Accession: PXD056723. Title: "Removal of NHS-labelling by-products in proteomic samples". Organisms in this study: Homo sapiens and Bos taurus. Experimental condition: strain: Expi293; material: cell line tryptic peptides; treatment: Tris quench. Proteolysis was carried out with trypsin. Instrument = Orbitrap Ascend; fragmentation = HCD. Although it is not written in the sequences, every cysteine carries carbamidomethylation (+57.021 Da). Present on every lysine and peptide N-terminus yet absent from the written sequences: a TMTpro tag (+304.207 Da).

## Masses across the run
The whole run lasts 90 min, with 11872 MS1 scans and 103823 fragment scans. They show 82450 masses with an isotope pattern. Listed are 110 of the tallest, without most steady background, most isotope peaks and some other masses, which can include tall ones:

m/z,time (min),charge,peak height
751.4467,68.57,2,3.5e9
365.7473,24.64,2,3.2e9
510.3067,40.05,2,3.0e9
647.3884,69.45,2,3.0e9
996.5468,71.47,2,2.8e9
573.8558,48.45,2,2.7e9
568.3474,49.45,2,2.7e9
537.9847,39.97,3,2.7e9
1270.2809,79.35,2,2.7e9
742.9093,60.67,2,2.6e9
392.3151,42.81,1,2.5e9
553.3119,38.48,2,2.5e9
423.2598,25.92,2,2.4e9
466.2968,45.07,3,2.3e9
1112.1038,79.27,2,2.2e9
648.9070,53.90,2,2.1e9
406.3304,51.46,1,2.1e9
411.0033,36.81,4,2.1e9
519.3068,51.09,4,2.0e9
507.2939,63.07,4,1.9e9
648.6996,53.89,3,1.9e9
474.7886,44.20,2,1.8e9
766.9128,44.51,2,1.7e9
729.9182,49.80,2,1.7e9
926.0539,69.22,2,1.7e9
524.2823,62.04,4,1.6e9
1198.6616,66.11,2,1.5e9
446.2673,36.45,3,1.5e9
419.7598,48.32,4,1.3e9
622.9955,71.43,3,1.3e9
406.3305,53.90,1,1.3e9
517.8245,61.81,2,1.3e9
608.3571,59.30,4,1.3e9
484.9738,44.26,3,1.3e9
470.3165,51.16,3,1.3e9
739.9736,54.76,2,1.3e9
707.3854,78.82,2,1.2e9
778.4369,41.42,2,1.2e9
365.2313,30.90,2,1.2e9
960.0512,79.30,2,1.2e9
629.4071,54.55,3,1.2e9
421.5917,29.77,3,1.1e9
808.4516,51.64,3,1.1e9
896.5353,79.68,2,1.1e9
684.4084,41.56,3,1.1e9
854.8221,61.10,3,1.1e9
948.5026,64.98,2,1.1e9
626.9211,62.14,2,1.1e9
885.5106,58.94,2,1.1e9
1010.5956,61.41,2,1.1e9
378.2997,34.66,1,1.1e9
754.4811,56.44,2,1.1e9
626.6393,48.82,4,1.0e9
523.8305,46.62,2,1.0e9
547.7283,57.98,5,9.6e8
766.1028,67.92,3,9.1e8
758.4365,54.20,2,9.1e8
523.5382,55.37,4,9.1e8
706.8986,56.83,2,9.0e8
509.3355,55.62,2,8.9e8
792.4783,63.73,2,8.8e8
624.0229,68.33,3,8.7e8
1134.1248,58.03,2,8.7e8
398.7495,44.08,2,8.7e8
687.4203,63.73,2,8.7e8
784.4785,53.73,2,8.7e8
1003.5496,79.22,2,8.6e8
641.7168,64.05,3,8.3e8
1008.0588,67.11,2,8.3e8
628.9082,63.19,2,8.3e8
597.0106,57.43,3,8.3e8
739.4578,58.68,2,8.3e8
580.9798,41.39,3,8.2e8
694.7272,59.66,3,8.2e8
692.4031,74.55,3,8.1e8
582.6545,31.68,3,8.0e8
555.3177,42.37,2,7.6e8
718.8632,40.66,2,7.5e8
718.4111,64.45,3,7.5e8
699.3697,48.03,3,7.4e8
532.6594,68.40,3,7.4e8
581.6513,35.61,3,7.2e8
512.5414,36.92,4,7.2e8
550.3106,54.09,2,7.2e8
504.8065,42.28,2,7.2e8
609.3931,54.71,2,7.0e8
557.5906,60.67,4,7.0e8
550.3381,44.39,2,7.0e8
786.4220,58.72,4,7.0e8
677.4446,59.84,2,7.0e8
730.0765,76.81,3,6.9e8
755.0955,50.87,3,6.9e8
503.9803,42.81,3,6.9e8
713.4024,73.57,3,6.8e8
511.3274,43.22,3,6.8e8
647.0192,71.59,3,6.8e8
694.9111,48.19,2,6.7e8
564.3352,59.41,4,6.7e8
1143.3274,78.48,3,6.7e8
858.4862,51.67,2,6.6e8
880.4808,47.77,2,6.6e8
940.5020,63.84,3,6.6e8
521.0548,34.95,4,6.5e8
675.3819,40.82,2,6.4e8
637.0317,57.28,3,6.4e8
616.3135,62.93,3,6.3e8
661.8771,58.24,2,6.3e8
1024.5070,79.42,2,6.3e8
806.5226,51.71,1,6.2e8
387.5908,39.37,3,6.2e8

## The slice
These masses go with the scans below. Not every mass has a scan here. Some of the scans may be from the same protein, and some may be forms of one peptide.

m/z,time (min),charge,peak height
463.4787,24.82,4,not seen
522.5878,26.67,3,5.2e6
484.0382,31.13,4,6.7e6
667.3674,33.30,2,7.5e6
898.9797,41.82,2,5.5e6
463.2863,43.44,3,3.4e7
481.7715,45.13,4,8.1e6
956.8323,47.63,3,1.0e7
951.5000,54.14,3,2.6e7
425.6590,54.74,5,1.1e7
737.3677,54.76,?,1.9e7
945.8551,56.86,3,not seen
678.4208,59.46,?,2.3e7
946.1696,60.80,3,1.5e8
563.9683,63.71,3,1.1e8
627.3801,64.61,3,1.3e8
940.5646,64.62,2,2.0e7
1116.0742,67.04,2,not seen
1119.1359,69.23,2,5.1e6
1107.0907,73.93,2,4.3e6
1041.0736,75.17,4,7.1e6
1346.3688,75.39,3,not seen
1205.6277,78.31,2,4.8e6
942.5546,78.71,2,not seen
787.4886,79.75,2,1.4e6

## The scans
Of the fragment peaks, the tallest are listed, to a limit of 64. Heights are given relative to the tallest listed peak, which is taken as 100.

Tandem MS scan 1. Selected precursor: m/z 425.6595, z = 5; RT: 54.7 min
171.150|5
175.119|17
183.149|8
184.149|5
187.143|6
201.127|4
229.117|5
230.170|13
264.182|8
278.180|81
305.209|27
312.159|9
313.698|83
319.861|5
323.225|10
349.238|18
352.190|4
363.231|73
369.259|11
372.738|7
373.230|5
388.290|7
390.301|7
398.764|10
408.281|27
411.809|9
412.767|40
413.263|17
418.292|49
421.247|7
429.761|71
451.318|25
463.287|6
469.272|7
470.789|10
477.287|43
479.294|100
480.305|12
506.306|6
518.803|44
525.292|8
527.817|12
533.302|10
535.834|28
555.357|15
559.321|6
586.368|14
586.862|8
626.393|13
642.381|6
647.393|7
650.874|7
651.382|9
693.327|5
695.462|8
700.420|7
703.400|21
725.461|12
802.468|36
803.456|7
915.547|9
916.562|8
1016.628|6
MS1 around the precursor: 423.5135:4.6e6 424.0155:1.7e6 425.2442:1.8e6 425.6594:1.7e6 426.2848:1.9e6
Matched peaks: 451.318 y1 | 372.738 y3++ | 429.761 y4++ | 479.294 y5++ | 319.861 y5+++ | 535.834 y6++ | 586.368 y7++ | 650.874 y8++ | 700.420 y9++ | 418.292 b1 | 555.357 b2 | 278.180 b2++ | 626.393 b3 | 313.698 b3++ | 725.461 b4 | 363.231 b4++ | 412.767 b5++ | 477.287 b6++ | 527.817 b7++ | 421.247 y4-NH3++ | 470.789 y5-NH3++ | 642.381 y8-NH3++ | 518.803 b7-H2O++ | 390.301 a1 | 229.117 int VE
What it could be:
1. LHAVVETLVNHRK	99%

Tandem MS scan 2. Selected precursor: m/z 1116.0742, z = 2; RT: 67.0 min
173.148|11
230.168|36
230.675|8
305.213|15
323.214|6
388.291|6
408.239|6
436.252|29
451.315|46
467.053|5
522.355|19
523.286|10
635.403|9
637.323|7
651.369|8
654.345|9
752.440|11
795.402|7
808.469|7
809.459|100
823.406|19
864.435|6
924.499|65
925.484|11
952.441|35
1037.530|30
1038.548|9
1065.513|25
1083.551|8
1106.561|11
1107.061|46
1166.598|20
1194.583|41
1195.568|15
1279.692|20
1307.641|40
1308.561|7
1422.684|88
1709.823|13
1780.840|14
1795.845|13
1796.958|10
Matched peaks: 451.315 y1 | 522.355 y2 | 752.440 y4 | 809.459 y5 | 924.499 y6 | 1166.598 y8 | 1279.692 y9 | 436.252 b1 | 523.286 b2 | 637.323 b4 | 823.406 b5 | 952.441 b6 | 1065.513 b7 | 1194.583 b8 | 1307.641 b9 | 1422.684 b10 | 1709.823 b13 | 1780.840 b14 | 1037.530 a7 | 1107.061 prec-H2O++ | 305.213 tag ion
What it could be:
1. MSGGWELELN(+0.98)GTEAK	99%

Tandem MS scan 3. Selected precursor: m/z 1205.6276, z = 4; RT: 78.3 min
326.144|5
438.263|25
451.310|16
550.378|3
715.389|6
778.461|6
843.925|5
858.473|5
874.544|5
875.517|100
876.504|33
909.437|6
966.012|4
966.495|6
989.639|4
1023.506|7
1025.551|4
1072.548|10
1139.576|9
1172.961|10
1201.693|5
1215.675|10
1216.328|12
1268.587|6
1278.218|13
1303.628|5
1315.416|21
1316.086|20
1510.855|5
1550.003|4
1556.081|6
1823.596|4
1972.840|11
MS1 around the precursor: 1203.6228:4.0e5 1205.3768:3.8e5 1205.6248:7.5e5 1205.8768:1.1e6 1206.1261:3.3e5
Matched peaks: 451.310 y1 | 550.378 y2 | 778.461 y4 | 875.517 y5 | 438.263 y5++ | 1215.675 b5 | 715.389 b7++ | 843.925 b9++ | 909.437 b10++ | 966.012 b11++ | 1072.548 b13++ | 1139.576 b21+++ | 326.144 int PNN
What it could be:
1. MSMKEVDEQMLNVQNKNSSYFVEWIPNNVK at M+1	45%
2. MSMKEVDEQMLN(+0.98)VQNKNSSYFVEWIPNNVK	15%
3. MSMKEVDEQMLNVQNKN(+0.98)SSYFVEWIPNNVK	10%
4. MSMKEVDEQMLNVQN(+0.98)KNSSYFVEWIPNNVK	10%
5. another sequence or form	20%
The 1 Da shift has two readings: isotope or deamidation.

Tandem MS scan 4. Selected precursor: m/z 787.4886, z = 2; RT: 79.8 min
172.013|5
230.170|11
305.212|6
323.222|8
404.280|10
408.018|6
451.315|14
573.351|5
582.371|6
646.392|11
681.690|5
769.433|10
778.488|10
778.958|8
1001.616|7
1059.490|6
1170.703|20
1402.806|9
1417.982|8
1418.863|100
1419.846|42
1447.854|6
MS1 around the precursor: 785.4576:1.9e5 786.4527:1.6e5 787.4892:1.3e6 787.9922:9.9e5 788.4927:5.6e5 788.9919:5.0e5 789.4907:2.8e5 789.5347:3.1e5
Matched peaks: -
What it could be: no reliable match

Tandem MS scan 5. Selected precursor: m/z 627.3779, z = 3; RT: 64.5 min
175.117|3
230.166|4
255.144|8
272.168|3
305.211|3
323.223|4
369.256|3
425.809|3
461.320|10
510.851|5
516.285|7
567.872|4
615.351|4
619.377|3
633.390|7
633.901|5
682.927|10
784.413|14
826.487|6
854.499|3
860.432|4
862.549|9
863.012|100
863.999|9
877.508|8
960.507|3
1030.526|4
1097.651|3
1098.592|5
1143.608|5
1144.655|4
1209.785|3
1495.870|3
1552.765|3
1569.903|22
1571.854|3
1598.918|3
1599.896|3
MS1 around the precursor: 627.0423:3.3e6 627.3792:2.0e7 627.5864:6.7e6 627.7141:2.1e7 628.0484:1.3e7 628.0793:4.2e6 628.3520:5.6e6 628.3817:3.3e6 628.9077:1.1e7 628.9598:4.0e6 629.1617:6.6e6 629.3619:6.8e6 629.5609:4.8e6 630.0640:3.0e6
Matched peaks: 175.117 y1 | 272.168 y2 | 516.285 y4 | 615.351 y5 | 860.432 y7 | 1030.526 y9 | 1143.608 y10 | 369.256 b1++ | 461.320 b3++ | 510.851 b4++ | 567.872 b5++ | 633.390 b6++ | 682.927 b7++ | 255.144 y2-NH3 | 305.211 tag ion
What it could be:
1. KLAVNMVPFPR	99%

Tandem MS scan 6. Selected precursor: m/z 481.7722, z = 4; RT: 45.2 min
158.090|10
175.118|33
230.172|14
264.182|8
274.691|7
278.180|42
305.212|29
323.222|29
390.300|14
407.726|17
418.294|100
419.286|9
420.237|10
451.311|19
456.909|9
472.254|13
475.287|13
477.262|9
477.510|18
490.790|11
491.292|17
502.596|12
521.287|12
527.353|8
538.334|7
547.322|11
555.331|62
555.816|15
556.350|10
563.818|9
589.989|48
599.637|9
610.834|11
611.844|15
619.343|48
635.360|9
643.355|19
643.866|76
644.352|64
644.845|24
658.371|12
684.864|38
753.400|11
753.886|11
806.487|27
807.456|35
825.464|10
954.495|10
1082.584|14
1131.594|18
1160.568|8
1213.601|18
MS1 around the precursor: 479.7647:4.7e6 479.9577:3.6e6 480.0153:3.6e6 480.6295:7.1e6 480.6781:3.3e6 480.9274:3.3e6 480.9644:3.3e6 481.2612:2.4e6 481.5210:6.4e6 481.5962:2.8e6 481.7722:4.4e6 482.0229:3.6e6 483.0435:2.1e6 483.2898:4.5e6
Matched peaks: 175.118 y1 | 490.790 y5++ | 619.343 y7++ | 684.864 y8++ | 456.909 y8+++ | 753.400 y9++ | 502.596 y9+++ | 418.294 b1 | 278.180 b2++ | 407.726 b4++ | 472.254 b5++ | 158.090 y1-NH3 | 610.834 y7-NH3++ | 390.300 a1 | 527.353 a2 | 477.262 prec-NH3++++ | 305.212 tag ion | 477.510 prec-NH3++++ 13C | 491.292 y5++ 13C
What it could be:
1. IHMQEMELKR at M+1	98%

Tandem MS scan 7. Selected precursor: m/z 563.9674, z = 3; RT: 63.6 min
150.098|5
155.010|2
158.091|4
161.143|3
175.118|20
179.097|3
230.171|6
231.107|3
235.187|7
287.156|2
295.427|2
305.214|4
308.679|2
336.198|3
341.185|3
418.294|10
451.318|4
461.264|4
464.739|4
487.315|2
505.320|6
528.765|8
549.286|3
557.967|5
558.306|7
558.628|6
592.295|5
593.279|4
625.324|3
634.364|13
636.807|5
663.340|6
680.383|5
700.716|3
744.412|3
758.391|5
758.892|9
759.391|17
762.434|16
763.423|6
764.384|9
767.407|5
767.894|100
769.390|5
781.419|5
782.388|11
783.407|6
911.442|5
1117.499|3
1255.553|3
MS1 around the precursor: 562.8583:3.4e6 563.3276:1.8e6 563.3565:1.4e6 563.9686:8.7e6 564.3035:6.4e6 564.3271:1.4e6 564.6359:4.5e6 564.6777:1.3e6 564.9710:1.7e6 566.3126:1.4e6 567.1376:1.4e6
Matched peaks: 175.118 y1 | 781.419 y6 | 464.739 y7++ | 528.765 y8++ | 593.279 y9++ | 636.807 y10++ | 418.294 b1 | 505.320 b2 | 634.364 b3 | 762.434 b4 | 758.391 b10++ | 158.091 y1-NH3 | 461.264 y3-NH3 | 592.295 y4-NH3 | 663.340 y5-NH3 | 764.384 y6-NH3 | 911.442 y7-NH3 | 1255.553 y10-NH3 | 487.315 b2-H2O | 744.412 b4-H2O | 557.967 prec-H2O+++ | 305.214 tag ion | 558.306 prec-H2O+++ 13C
What it could be:
1. ISEQFTAMFRR	99%

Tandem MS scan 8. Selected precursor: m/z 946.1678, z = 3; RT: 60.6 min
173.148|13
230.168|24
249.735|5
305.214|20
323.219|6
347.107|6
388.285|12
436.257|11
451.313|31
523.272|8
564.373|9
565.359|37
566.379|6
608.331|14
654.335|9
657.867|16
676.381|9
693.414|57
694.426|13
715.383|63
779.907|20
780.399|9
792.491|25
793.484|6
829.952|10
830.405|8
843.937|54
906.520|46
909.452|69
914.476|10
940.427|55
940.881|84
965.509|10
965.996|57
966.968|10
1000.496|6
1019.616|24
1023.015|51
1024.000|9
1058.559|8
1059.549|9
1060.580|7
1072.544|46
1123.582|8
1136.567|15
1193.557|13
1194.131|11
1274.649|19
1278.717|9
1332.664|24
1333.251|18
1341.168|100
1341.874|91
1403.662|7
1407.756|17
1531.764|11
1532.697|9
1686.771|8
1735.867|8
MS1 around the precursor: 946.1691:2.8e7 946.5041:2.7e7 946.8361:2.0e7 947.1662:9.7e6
Matched peaks: 451.313 y1 | 565.359 y2 | 693.414 y3 | 792.491 y4 | 906.520 y5 | 1019.616 y6 | 1278.717 y8 | 1407.756 y9 | 436.257 b1 | 654.335 b3 | 608.331 b5++ | 657.867 b6++ | 715.383 b7++ | 779.907 b8++ | 843.937 b9++ | 909.452 b10++ | 965.996 b11++ | 1023.015 b12++ | 1072.544 b13++ | 1136.567 b14++ | 676.381 y3-NH3 | 305.214 tag ion
What it could be:
1. MSMKEVDEQMLNVQNK	99%

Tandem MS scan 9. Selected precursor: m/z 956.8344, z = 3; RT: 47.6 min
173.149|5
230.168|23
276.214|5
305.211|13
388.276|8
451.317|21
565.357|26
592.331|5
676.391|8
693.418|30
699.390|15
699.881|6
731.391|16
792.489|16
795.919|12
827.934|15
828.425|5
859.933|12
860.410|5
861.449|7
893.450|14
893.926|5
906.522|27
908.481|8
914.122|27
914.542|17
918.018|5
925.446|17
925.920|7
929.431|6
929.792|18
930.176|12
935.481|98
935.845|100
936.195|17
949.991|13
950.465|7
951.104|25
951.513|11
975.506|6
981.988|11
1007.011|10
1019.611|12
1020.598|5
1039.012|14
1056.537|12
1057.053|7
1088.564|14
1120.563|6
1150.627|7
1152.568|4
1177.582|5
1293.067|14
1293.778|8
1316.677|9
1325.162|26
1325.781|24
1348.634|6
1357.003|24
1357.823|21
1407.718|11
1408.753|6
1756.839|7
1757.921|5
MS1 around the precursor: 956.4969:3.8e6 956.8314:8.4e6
Relative to scan 8, the neutral mass is about 32.00 Da heavier. Shared peaks include that scan's y1, y2, y3, y4, y5 and y6. Shifted by that mass, divided by the ion's charge: that scan's b7++ to 731.391, b8++ to 795.919, b9++ to 859.933, b10++ to 925.446, b11++ to 981.988.
Matched peaks: 451.317 y1 | 565.357 y2 | 693.418 y3 | 792.489 y4 | 906.522 y5 | 1019.611 y6 | 731.391 b7++ | 795.919 b8++ | 859.933 b9++ | 925.446 b10++ | 981.988 b11++ | 1039.012 b12++ | 1088.564 b13++ | 1152.568 b14++ | 676.391 y3-NH3 | 305.211 tag ion
What it could be:
1. M(+15.99)SM(+15.99)KEVDEQMLNVQNK	95%

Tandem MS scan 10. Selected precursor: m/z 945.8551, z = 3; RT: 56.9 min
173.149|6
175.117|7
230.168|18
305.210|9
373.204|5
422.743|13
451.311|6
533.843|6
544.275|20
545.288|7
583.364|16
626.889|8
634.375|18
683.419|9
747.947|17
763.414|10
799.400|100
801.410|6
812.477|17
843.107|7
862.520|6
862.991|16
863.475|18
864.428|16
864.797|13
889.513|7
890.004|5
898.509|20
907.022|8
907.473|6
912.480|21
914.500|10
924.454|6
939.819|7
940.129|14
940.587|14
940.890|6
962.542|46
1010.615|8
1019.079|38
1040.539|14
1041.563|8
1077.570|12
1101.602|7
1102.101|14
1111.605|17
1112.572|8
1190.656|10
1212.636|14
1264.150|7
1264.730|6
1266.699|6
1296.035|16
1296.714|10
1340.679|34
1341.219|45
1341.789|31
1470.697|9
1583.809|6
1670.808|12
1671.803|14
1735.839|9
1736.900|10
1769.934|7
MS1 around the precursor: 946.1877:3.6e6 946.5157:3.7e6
Matched peaks: 175.117 y1 | 544.275 y5 | 799.400 y8 | 912.480 y9 | 1040.539 y10 | 1111.605 y11 | 1212.636 y12 | 1470.697 y14 | 1583.809 y15 | 1670.808 y16 | 1769.934 y17 | 1101.602 y18++ | 634.375 b3 | 533.843 b4++ | 583.364 b5++ | 626.889 b6++ | 683.419 b7++ | 747.947 b8++ | 812.477 b9++ | 862.991 b10++ | 898.509 b11++ | 962.542 b12++ | 1019.079 b13++ | 889.513 b11-H2O++ | 890.004 b11-NH3++ | 1102.101 b15-H2O++ | 305.210 tag ion | 1671.803 y16 13C
What it could be:
1. TLDKVSLEETAQLPSAPQGSR	99%

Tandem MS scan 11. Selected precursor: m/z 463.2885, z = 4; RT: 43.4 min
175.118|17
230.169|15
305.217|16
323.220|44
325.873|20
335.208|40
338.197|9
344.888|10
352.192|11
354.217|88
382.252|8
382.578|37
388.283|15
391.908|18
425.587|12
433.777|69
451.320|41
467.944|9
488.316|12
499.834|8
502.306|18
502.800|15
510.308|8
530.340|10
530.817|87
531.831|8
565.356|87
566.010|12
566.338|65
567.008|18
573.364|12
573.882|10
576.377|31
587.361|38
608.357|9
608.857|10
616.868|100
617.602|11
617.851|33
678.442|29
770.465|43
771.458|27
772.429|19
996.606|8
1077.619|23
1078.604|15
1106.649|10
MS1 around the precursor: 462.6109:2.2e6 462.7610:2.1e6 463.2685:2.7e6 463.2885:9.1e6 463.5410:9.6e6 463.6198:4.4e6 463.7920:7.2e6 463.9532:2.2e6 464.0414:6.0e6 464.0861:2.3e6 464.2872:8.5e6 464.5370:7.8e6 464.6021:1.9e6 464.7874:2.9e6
Matched peaks: -
What it could be: no confident match

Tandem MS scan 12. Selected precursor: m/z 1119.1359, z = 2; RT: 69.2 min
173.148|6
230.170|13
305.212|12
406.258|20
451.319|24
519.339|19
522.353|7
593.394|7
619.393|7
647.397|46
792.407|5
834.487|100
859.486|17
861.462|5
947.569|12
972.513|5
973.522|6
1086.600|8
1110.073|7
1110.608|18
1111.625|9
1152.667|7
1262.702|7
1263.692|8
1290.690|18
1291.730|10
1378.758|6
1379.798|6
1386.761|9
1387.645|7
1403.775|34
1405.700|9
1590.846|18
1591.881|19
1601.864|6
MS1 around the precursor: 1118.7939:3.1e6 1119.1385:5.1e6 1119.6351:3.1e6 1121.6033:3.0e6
Matched peaks: 451.319 y1 | 522.353 y2 | 593.394 y3 | 834.487 y6 | 947.569 y7 | 1590.846 y13 | 406.258 b1 | 519.339 b2 | 647.397 b3 | 859.486 b5 | 1086.600 b7 | 1290.690 b9 | 1403.775 b10 | 1386.761 b10-NH3 | 619.393 a3 | 1262.702 a9 | 1110.608 prec-NH3++ | 305.212 tag ion
What it could be:
1. TIQPDLNGFIPGSAAK	99%

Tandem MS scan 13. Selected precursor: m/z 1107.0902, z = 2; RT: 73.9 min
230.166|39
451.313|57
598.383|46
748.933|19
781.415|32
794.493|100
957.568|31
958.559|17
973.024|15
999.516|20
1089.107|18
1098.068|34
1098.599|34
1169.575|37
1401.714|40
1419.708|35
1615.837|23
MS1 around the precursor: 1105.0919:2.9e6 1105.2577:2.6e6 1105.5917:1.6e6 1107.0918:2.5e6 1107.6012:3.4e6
Matched peaks: 451.313 y1 | 598.383 y2 | 957.568 y5 | 781.415 b5 | 1169.575 b9 | 1419.708 b11 | 1615.837 b13 | 1098.599 prec-NH3++
What it could be:
1. SGGFQSMGLSYPVFK	90%

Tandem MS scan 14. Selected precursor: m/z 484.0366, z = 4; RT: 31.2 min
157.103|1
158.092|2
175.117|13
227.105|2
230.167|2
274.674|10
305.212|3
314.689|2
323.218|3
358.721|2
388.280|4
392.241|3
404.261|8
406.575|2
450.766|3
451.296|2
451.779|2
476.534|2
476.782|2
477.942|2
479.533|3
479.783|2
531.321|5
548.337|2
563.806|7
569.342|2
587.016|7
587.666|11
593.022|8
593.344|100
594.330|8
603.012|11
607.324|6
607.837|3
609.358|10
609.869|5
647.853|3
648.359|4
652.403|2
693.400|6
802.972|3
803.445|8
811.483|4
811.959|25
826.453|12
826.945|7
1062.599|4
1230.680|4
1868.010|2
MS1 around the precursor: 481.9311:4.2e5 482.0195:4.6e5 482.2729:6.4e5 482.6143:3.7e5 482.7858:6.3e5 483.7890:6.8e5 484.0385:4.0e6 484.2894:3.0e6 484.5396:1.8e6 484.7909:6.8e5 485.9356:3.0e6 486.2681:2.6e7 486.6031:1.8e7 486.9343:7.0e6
Matched peaks: 175.117 y1 | 404.261 y4++ | 609.358 y8++ | 406.575 y8+++ | 693.400 y10++ | 392.241 b1 | 548.337 b2 | 274.674 b2++ | 358.721 b4++ | 450.766 b6++ | 563.806 b8++ | 607.324 b9++ | 587.016 b11+++ | 158.092 y1-NH3 | 531.321 b2-NH3 | 314.689 b3-NH3++ | 479.533 prec-H2O++++ | 479.783 prec-NH3++++ | 305.212 tag ion
What it could be:
1. SRPAPSPESIKR	99%

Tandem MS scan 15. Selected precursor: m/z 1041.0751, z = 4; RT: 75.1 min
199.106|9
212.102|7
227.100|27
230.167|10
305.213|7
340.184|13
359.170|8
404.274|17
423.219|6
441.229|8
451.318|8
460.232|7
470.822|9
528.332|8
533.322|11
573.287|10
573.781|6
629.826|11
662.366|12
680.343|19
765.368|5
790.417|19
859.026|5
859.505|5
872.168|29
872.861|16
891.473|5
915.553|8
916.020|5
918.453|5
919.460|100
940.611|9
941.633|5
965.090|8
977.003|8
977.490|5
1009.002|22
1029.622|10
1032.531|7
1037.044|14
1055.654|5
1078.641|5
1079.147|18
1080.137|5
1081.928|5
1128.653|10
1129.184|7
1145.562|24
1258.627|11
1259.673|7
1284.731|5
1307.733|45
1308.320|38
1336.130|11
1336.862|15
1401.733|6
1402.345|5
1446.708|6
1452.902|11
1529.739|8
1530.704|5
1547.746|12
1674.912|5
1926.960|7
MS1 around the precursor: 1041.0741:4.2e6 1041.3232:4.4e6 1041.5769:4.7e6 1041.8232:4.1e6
Matched peaks: 451.318 y1 | 470.822 y3++ | 1055.654 y4 | 528.332 y4++ | 1284.731 y6 | 859.026 y7++ | 915.553 y8++ | 965.090 y9++ | 1029.622 y10++ | 1079.147 y11++ | 872.168 y15+++ | 404.274 b1 | 533.322 b2 | 662.366 b3 | 790.417 b4 | 919.460 b5 | 1145.562 b7 | 1258.627 b8 | 1446.708 b10 | 1547.746 b11 | 1529.739 b11-H2O | 1530.704 b11-NH3 | 199.106 int TP | 212.102 int PN | 227.100 int EP | 340.184 int PEL | 359.170 int PNF | 441.229 int PELT | 305.213 tag ion
What it could be:
1. VEEQEPELTSTPNFVVEVIKNDDGKK	99%

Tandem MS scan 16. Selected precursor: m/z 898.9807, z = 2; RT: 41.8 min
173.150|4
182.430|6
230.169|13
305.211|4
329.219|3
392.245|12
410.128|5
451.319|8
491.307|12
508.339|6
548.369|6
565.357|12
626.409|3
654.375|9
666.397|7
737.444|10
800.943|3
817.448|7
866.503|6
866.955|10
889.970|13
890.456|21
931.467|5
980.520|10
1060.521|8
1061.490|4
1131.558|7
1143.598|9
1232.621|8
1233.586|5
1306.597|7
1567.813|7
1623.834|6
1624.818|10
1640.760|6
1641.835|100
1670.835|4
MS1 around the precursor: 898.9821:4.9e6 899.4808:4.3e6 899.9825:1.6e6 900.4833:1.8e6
Matched peaks: 451.319 y1 | 508.339 y2 | 565.357 y3 | 666.397 y4 | 737.444 y5 | 866.503 y6 | 980.520 y7 | 1143.598 y8 | 392.245 b1 | 491.307 b2 | 654.375 b3 | 817.448 b4 | 931.467 b5 | 1060.521 b6 | 1131.558 b7 | 1232.621 b8 | 889.970 prec-H2O++ | 890.456 prec-NH3++ | 305.211 tag ion
What it could be:
1. SVYYNEATGGK	99%

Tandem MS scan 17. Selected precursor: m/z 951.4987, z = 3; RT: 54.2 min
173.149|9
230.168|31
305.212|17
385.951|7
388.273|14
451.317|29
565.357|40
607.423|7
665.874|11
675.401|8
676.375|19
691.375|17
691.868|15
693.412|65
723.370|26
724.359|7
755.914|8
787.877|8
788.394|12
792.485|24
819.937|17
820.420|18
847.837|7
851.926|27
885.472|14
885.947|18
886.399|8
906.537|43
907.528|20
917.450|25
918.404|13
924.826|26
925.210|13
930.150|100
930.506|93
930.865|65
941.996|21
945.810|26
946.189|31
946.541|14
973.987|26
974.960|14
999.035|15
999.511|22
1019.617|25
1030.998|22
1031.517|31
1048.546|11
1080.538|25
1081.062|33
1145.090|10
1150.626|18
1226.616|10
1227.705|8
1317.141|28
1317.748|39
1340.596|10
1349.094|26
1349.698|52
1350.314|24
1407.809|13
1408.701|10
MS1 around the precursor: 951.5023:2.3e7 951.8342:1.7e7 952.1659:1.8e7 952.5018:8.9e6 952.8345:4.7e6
Against scan 9, this peptide measures about 16.01 Da lighter. Shared peaks include that scan's y1, y2, y3, y4, y5 and y6. Moved by the same mass, divided by the ion's charge: that scan's b7++ to 723.370, b9++ to 851.926, b10++ to 917.450, b11++ to 973.987, b12++ to 1030.998.
Matched peaks: 451.317 y1 | 565.357 y2 | 693.412 y3 | 792.485 y4 | 906.537 y5 | 1019.617 y6 | 665.874 b6++ | 723.370 b7++ | 851.926 b9++ | 917.450 b10++ | 973.987 b11++ | 1030.998 b12++ | 1080.538 b13++ | 945.810 prec-NH3+++ | 305.212 tag ion
What it could be:
1. M(+15.99)SMKEVDEQMLNVQNK	75%
2. MSM(+15.99)KEVDEQMLNVQNK	20%
The peaks do not settle the modification site.

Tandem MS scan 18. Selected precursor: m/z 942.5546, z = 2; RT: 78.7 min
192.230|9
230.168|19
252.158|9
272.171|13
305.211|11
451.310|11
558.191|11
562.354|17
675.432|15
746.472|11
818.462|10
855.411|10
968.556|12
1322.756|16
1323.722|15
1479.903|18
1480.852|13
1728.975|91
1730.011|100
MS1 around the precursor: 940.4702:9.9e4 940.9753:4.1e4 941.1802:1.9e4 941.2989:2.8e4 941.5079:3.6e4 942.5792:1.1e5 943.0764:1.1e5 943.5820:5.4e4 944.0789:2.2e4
Matched peaks: 272.171 y2 | 968.556 y9 | 1322.756 y13 | 562.354 b3 | 675.432 b4 | 746.472 b5
What it could be:
1. TGVLAAVLASQPSIPR	90%

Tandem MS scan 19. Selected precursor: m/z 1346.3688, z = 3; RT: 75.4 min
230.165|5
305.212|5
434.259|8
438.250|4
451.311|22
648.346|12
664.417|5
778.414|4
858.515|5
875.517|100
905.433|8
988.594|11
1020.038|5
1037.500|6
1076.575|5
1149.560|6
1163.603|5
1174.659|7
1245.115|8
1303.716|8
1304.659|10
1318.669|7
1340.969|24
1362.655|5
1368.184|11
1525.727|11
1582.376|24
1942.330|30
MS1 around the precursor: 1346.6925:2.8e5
Matched peaks: 451.311 y1 | 664.417 y3 | 875.517 y5 | 988.594 y6 | 1174.659 y7 | 1303.716 y8 | 434.259 b1 | 648.346 b3 | 905.433 b5 | 1149.560 b7 | 1362.655 b9 | 305.212 tag ion
What it could be:
1. EVDEQMLNVQNKNSSYFVEWIPNNVK	90%

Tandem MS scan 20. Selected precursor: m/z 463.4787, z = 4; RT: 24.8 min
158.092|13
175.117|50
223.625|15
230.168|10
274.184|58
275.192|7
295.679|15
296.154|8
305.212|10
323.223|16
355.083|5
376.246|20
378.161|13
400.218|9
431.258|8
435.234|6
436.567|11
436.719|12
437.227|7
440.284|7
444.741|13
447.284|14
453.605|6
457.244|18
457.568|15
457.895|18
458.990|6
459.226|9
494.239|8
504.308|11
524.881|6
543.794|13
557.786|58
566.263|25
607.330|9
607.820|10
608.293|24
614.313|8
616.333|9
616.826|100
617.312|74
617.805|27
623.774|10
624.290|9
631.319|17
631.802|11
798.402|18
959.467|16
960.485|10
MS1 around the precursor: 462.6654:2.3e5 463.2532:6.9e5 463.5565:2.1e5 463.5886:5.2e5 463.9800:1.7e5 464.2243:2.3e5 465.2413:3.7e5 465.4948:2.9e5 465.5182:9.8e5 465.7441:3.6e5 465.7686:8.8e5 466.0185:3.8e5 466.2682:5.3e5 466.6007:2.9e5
Matched peaks: 175.117 y1 | 436.719 y6++ | 494.239 y7++ | 566.263 y9++ | 623.774 y10++ | 376.246 b1 | 447.284 b2 | 504.308 b3 | 158.092 y1-NH3 | 459.226 prec-NH3++++ | 305.212 tag ion
What it could be:
1. AAGTDGSDFQHRER	99%

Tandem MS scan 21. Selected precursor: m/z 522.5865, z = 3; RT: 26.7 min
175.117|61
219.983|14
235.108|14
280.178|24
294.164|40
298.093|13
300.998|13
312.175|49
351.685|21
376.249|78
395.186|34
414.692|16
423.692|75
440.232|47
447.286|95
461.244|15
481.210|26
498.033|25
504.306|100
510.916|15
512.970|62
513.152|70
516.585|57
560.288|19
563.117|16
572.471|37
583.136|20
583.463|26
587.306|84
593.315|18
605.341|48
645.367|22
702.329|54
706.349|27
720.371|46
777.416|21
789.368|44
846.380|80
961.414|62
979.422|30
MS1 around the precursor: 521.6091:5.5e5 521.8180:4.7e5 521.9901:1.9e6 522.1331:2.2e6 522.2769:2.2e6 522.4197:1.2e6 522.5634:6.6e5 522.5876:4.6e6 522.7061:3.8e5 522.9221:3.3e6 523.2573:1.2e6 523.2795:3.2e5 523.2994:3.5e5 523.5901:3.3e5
Compared with scan 20, this peptide measures about 285.15 Da lighter. Shared peaks include scan 20's b1, b2, b3 and y1. Shifted by that mass, divided by the ion's charge: that scan's y9++ to 423.692 (y7++ here), y10++ to 481.210 (y8++ here).
Matched peaks: 175.117 y1 | 312.175 y2 | 440.232 y3 | 587.306 y4 | 702.329 y5 | 789.368 y6 | 395.186 y6++ | 846.380 y7 | 423.692 y7++ | 961.414 y8 | 481.210 y8++ | 376.249 b1 | 447.286 b2 | 504.306 b3 | 720.371 b5 | 777.416 b6 | 294.164 y2-H2O | 414.692 y7-H2O++ | 516.585 prec-H2O+++
What it could be:
1. AAGTDGSDFQHR	99%

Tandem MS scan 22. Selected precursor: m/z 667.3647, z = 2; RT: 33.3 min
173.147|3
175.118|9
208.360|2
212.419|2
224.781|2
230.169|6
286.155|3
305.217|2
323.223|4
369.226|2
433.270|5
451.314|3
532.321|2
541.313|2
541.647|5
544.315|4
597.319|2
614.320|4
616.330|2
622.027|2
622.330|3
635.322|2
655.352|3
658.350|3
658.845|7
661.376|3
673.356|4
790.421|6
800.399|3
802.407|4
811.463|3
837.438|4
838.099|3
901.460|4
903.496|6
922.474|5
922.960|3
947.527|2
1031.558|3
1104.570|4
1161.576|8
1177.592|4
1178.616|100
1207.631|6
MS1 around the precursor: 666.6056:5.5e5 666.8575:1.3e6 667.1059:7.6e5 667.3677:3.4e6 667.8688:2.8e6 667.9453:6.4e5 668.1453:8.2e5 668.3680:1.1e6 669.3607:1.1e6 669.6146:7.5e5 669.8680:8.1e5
Matched peaks: 175.118 y1 | 544.315 y4 | 673.356 y5 | 802.407 y6 | 901.460 y7 | 433.270 b1 | 661.376 b3 | 790.421 b4 | 903.496 b5 | 1031.558 b6 | 655.352 y5-H2O | 658.845 prec-NH3++
What it could be:
1. QVEELQQR	99%

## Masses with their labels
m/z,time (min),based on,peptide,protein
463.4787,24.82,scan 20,AAGTDGSDFQHRER,JAGN1
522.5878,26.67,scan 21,AAGTDGSDFQHR,JAGN1
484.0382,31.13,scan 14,SRPAPSPESIKR,DDX54
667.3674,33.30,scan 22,QVEELQQR,PYM1
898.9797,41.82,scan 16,SVYYNEATGGK,TUBB
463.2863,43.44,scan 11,unlabelled,-
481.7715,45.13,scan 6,IHMQEMELKR at M+1,REPS1
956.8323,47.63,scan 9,M(+15.99)SM(+15.99)KEVDEQMLNVQNK,TUBB (or a close relative)
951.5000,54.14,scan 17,M(+15.99)SMKEVDEQMLNVQNK (site uncertain),TUBB (or a close relative)
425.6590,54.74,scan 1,LHAVVETLVNHRK,SNX1
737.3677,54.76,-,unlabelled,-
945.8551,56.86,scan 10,TLDKVSLEETAQLPSAPQGSR,PYM1
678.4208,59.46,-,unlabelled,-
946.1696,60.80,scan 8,MSMKEVDEQMLNVQNK,TUBB (or a close relative)
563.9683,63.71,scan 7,ISEQFTAMFRR,TUBB (or a close relative)
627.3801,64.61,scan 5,KLAVNMVPFPR,TUBB (or a close relative)
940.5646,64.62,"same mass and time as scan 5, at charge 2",KLAVNMVPFPR,TUBB (or a close relative)
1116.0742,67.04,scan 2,MSGGWELELN(+0.98)GTEAK,C1QBP
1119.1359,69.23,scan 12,TIQPDLNGFIPGSAAK,REPS1
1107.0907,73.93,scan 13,SGGFQSMGLSYPVFK,DDX54
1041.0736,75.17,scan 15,VEEQEPELTSTPNFVVEVIKNDDGKK,C1QBP
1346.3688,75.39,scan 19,EVDEQMLNVQNKNSSYFVEWIPNNVK,TUBB (or a close relative)
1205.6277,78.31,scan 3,MSMKEVDEQMLNVQNKNSSYFVEWIPNNVK at M+1 (uncertain),TUBB (or a close relative)
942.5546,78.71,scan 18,TGVLAAVLASQPSIPR,REPS1
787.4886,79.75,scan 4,unlabelled,-

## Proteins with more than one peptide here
- Scans 2 and 15: 2 peptides of Complement component 1 Q subcomponent-binding protein, mitochondrial (C1QBP, Q07021). These scans cover residues 105-119 and 155-180 of its 282 residues.
- Scans 3, 5, 7, 8, 9, 16, 17 and 19: 6 peptides of Tubulin beta chain (TUBB, P07437). These scans cover residues 48-58, 252-262, 321-350 and 381-391 of its 444 residues. 5 of the peptides could also come from a close relative.
- Scans 6, 12 and 18: 3 peptides of RalBP1-associated Eps domain-containing protein 1 (REPS1, Q96D71). These scans cover residues 295-310, 463-472 and 724-739 of its 796 residues.
- Scans 10 and 22: 2 peptides of Partner of Y14 and mago (PYM1, Q9BRP8). These scans cover residues 112-132 and 163-170 of its 204 residues.
- Scans 13 and 14: 2 peptides of ATP-dependent RNA helicase DDX54 (DDX54, Q8TDD1). These scans cover residues 95-109 and 522-533 of its 881 residues.
- Scans 20 and 21: 2 peptides of Protein jagunal homolog 1 (JAGN1, Q8N5M9). These scans cover residues 9-22 of its 183 residues.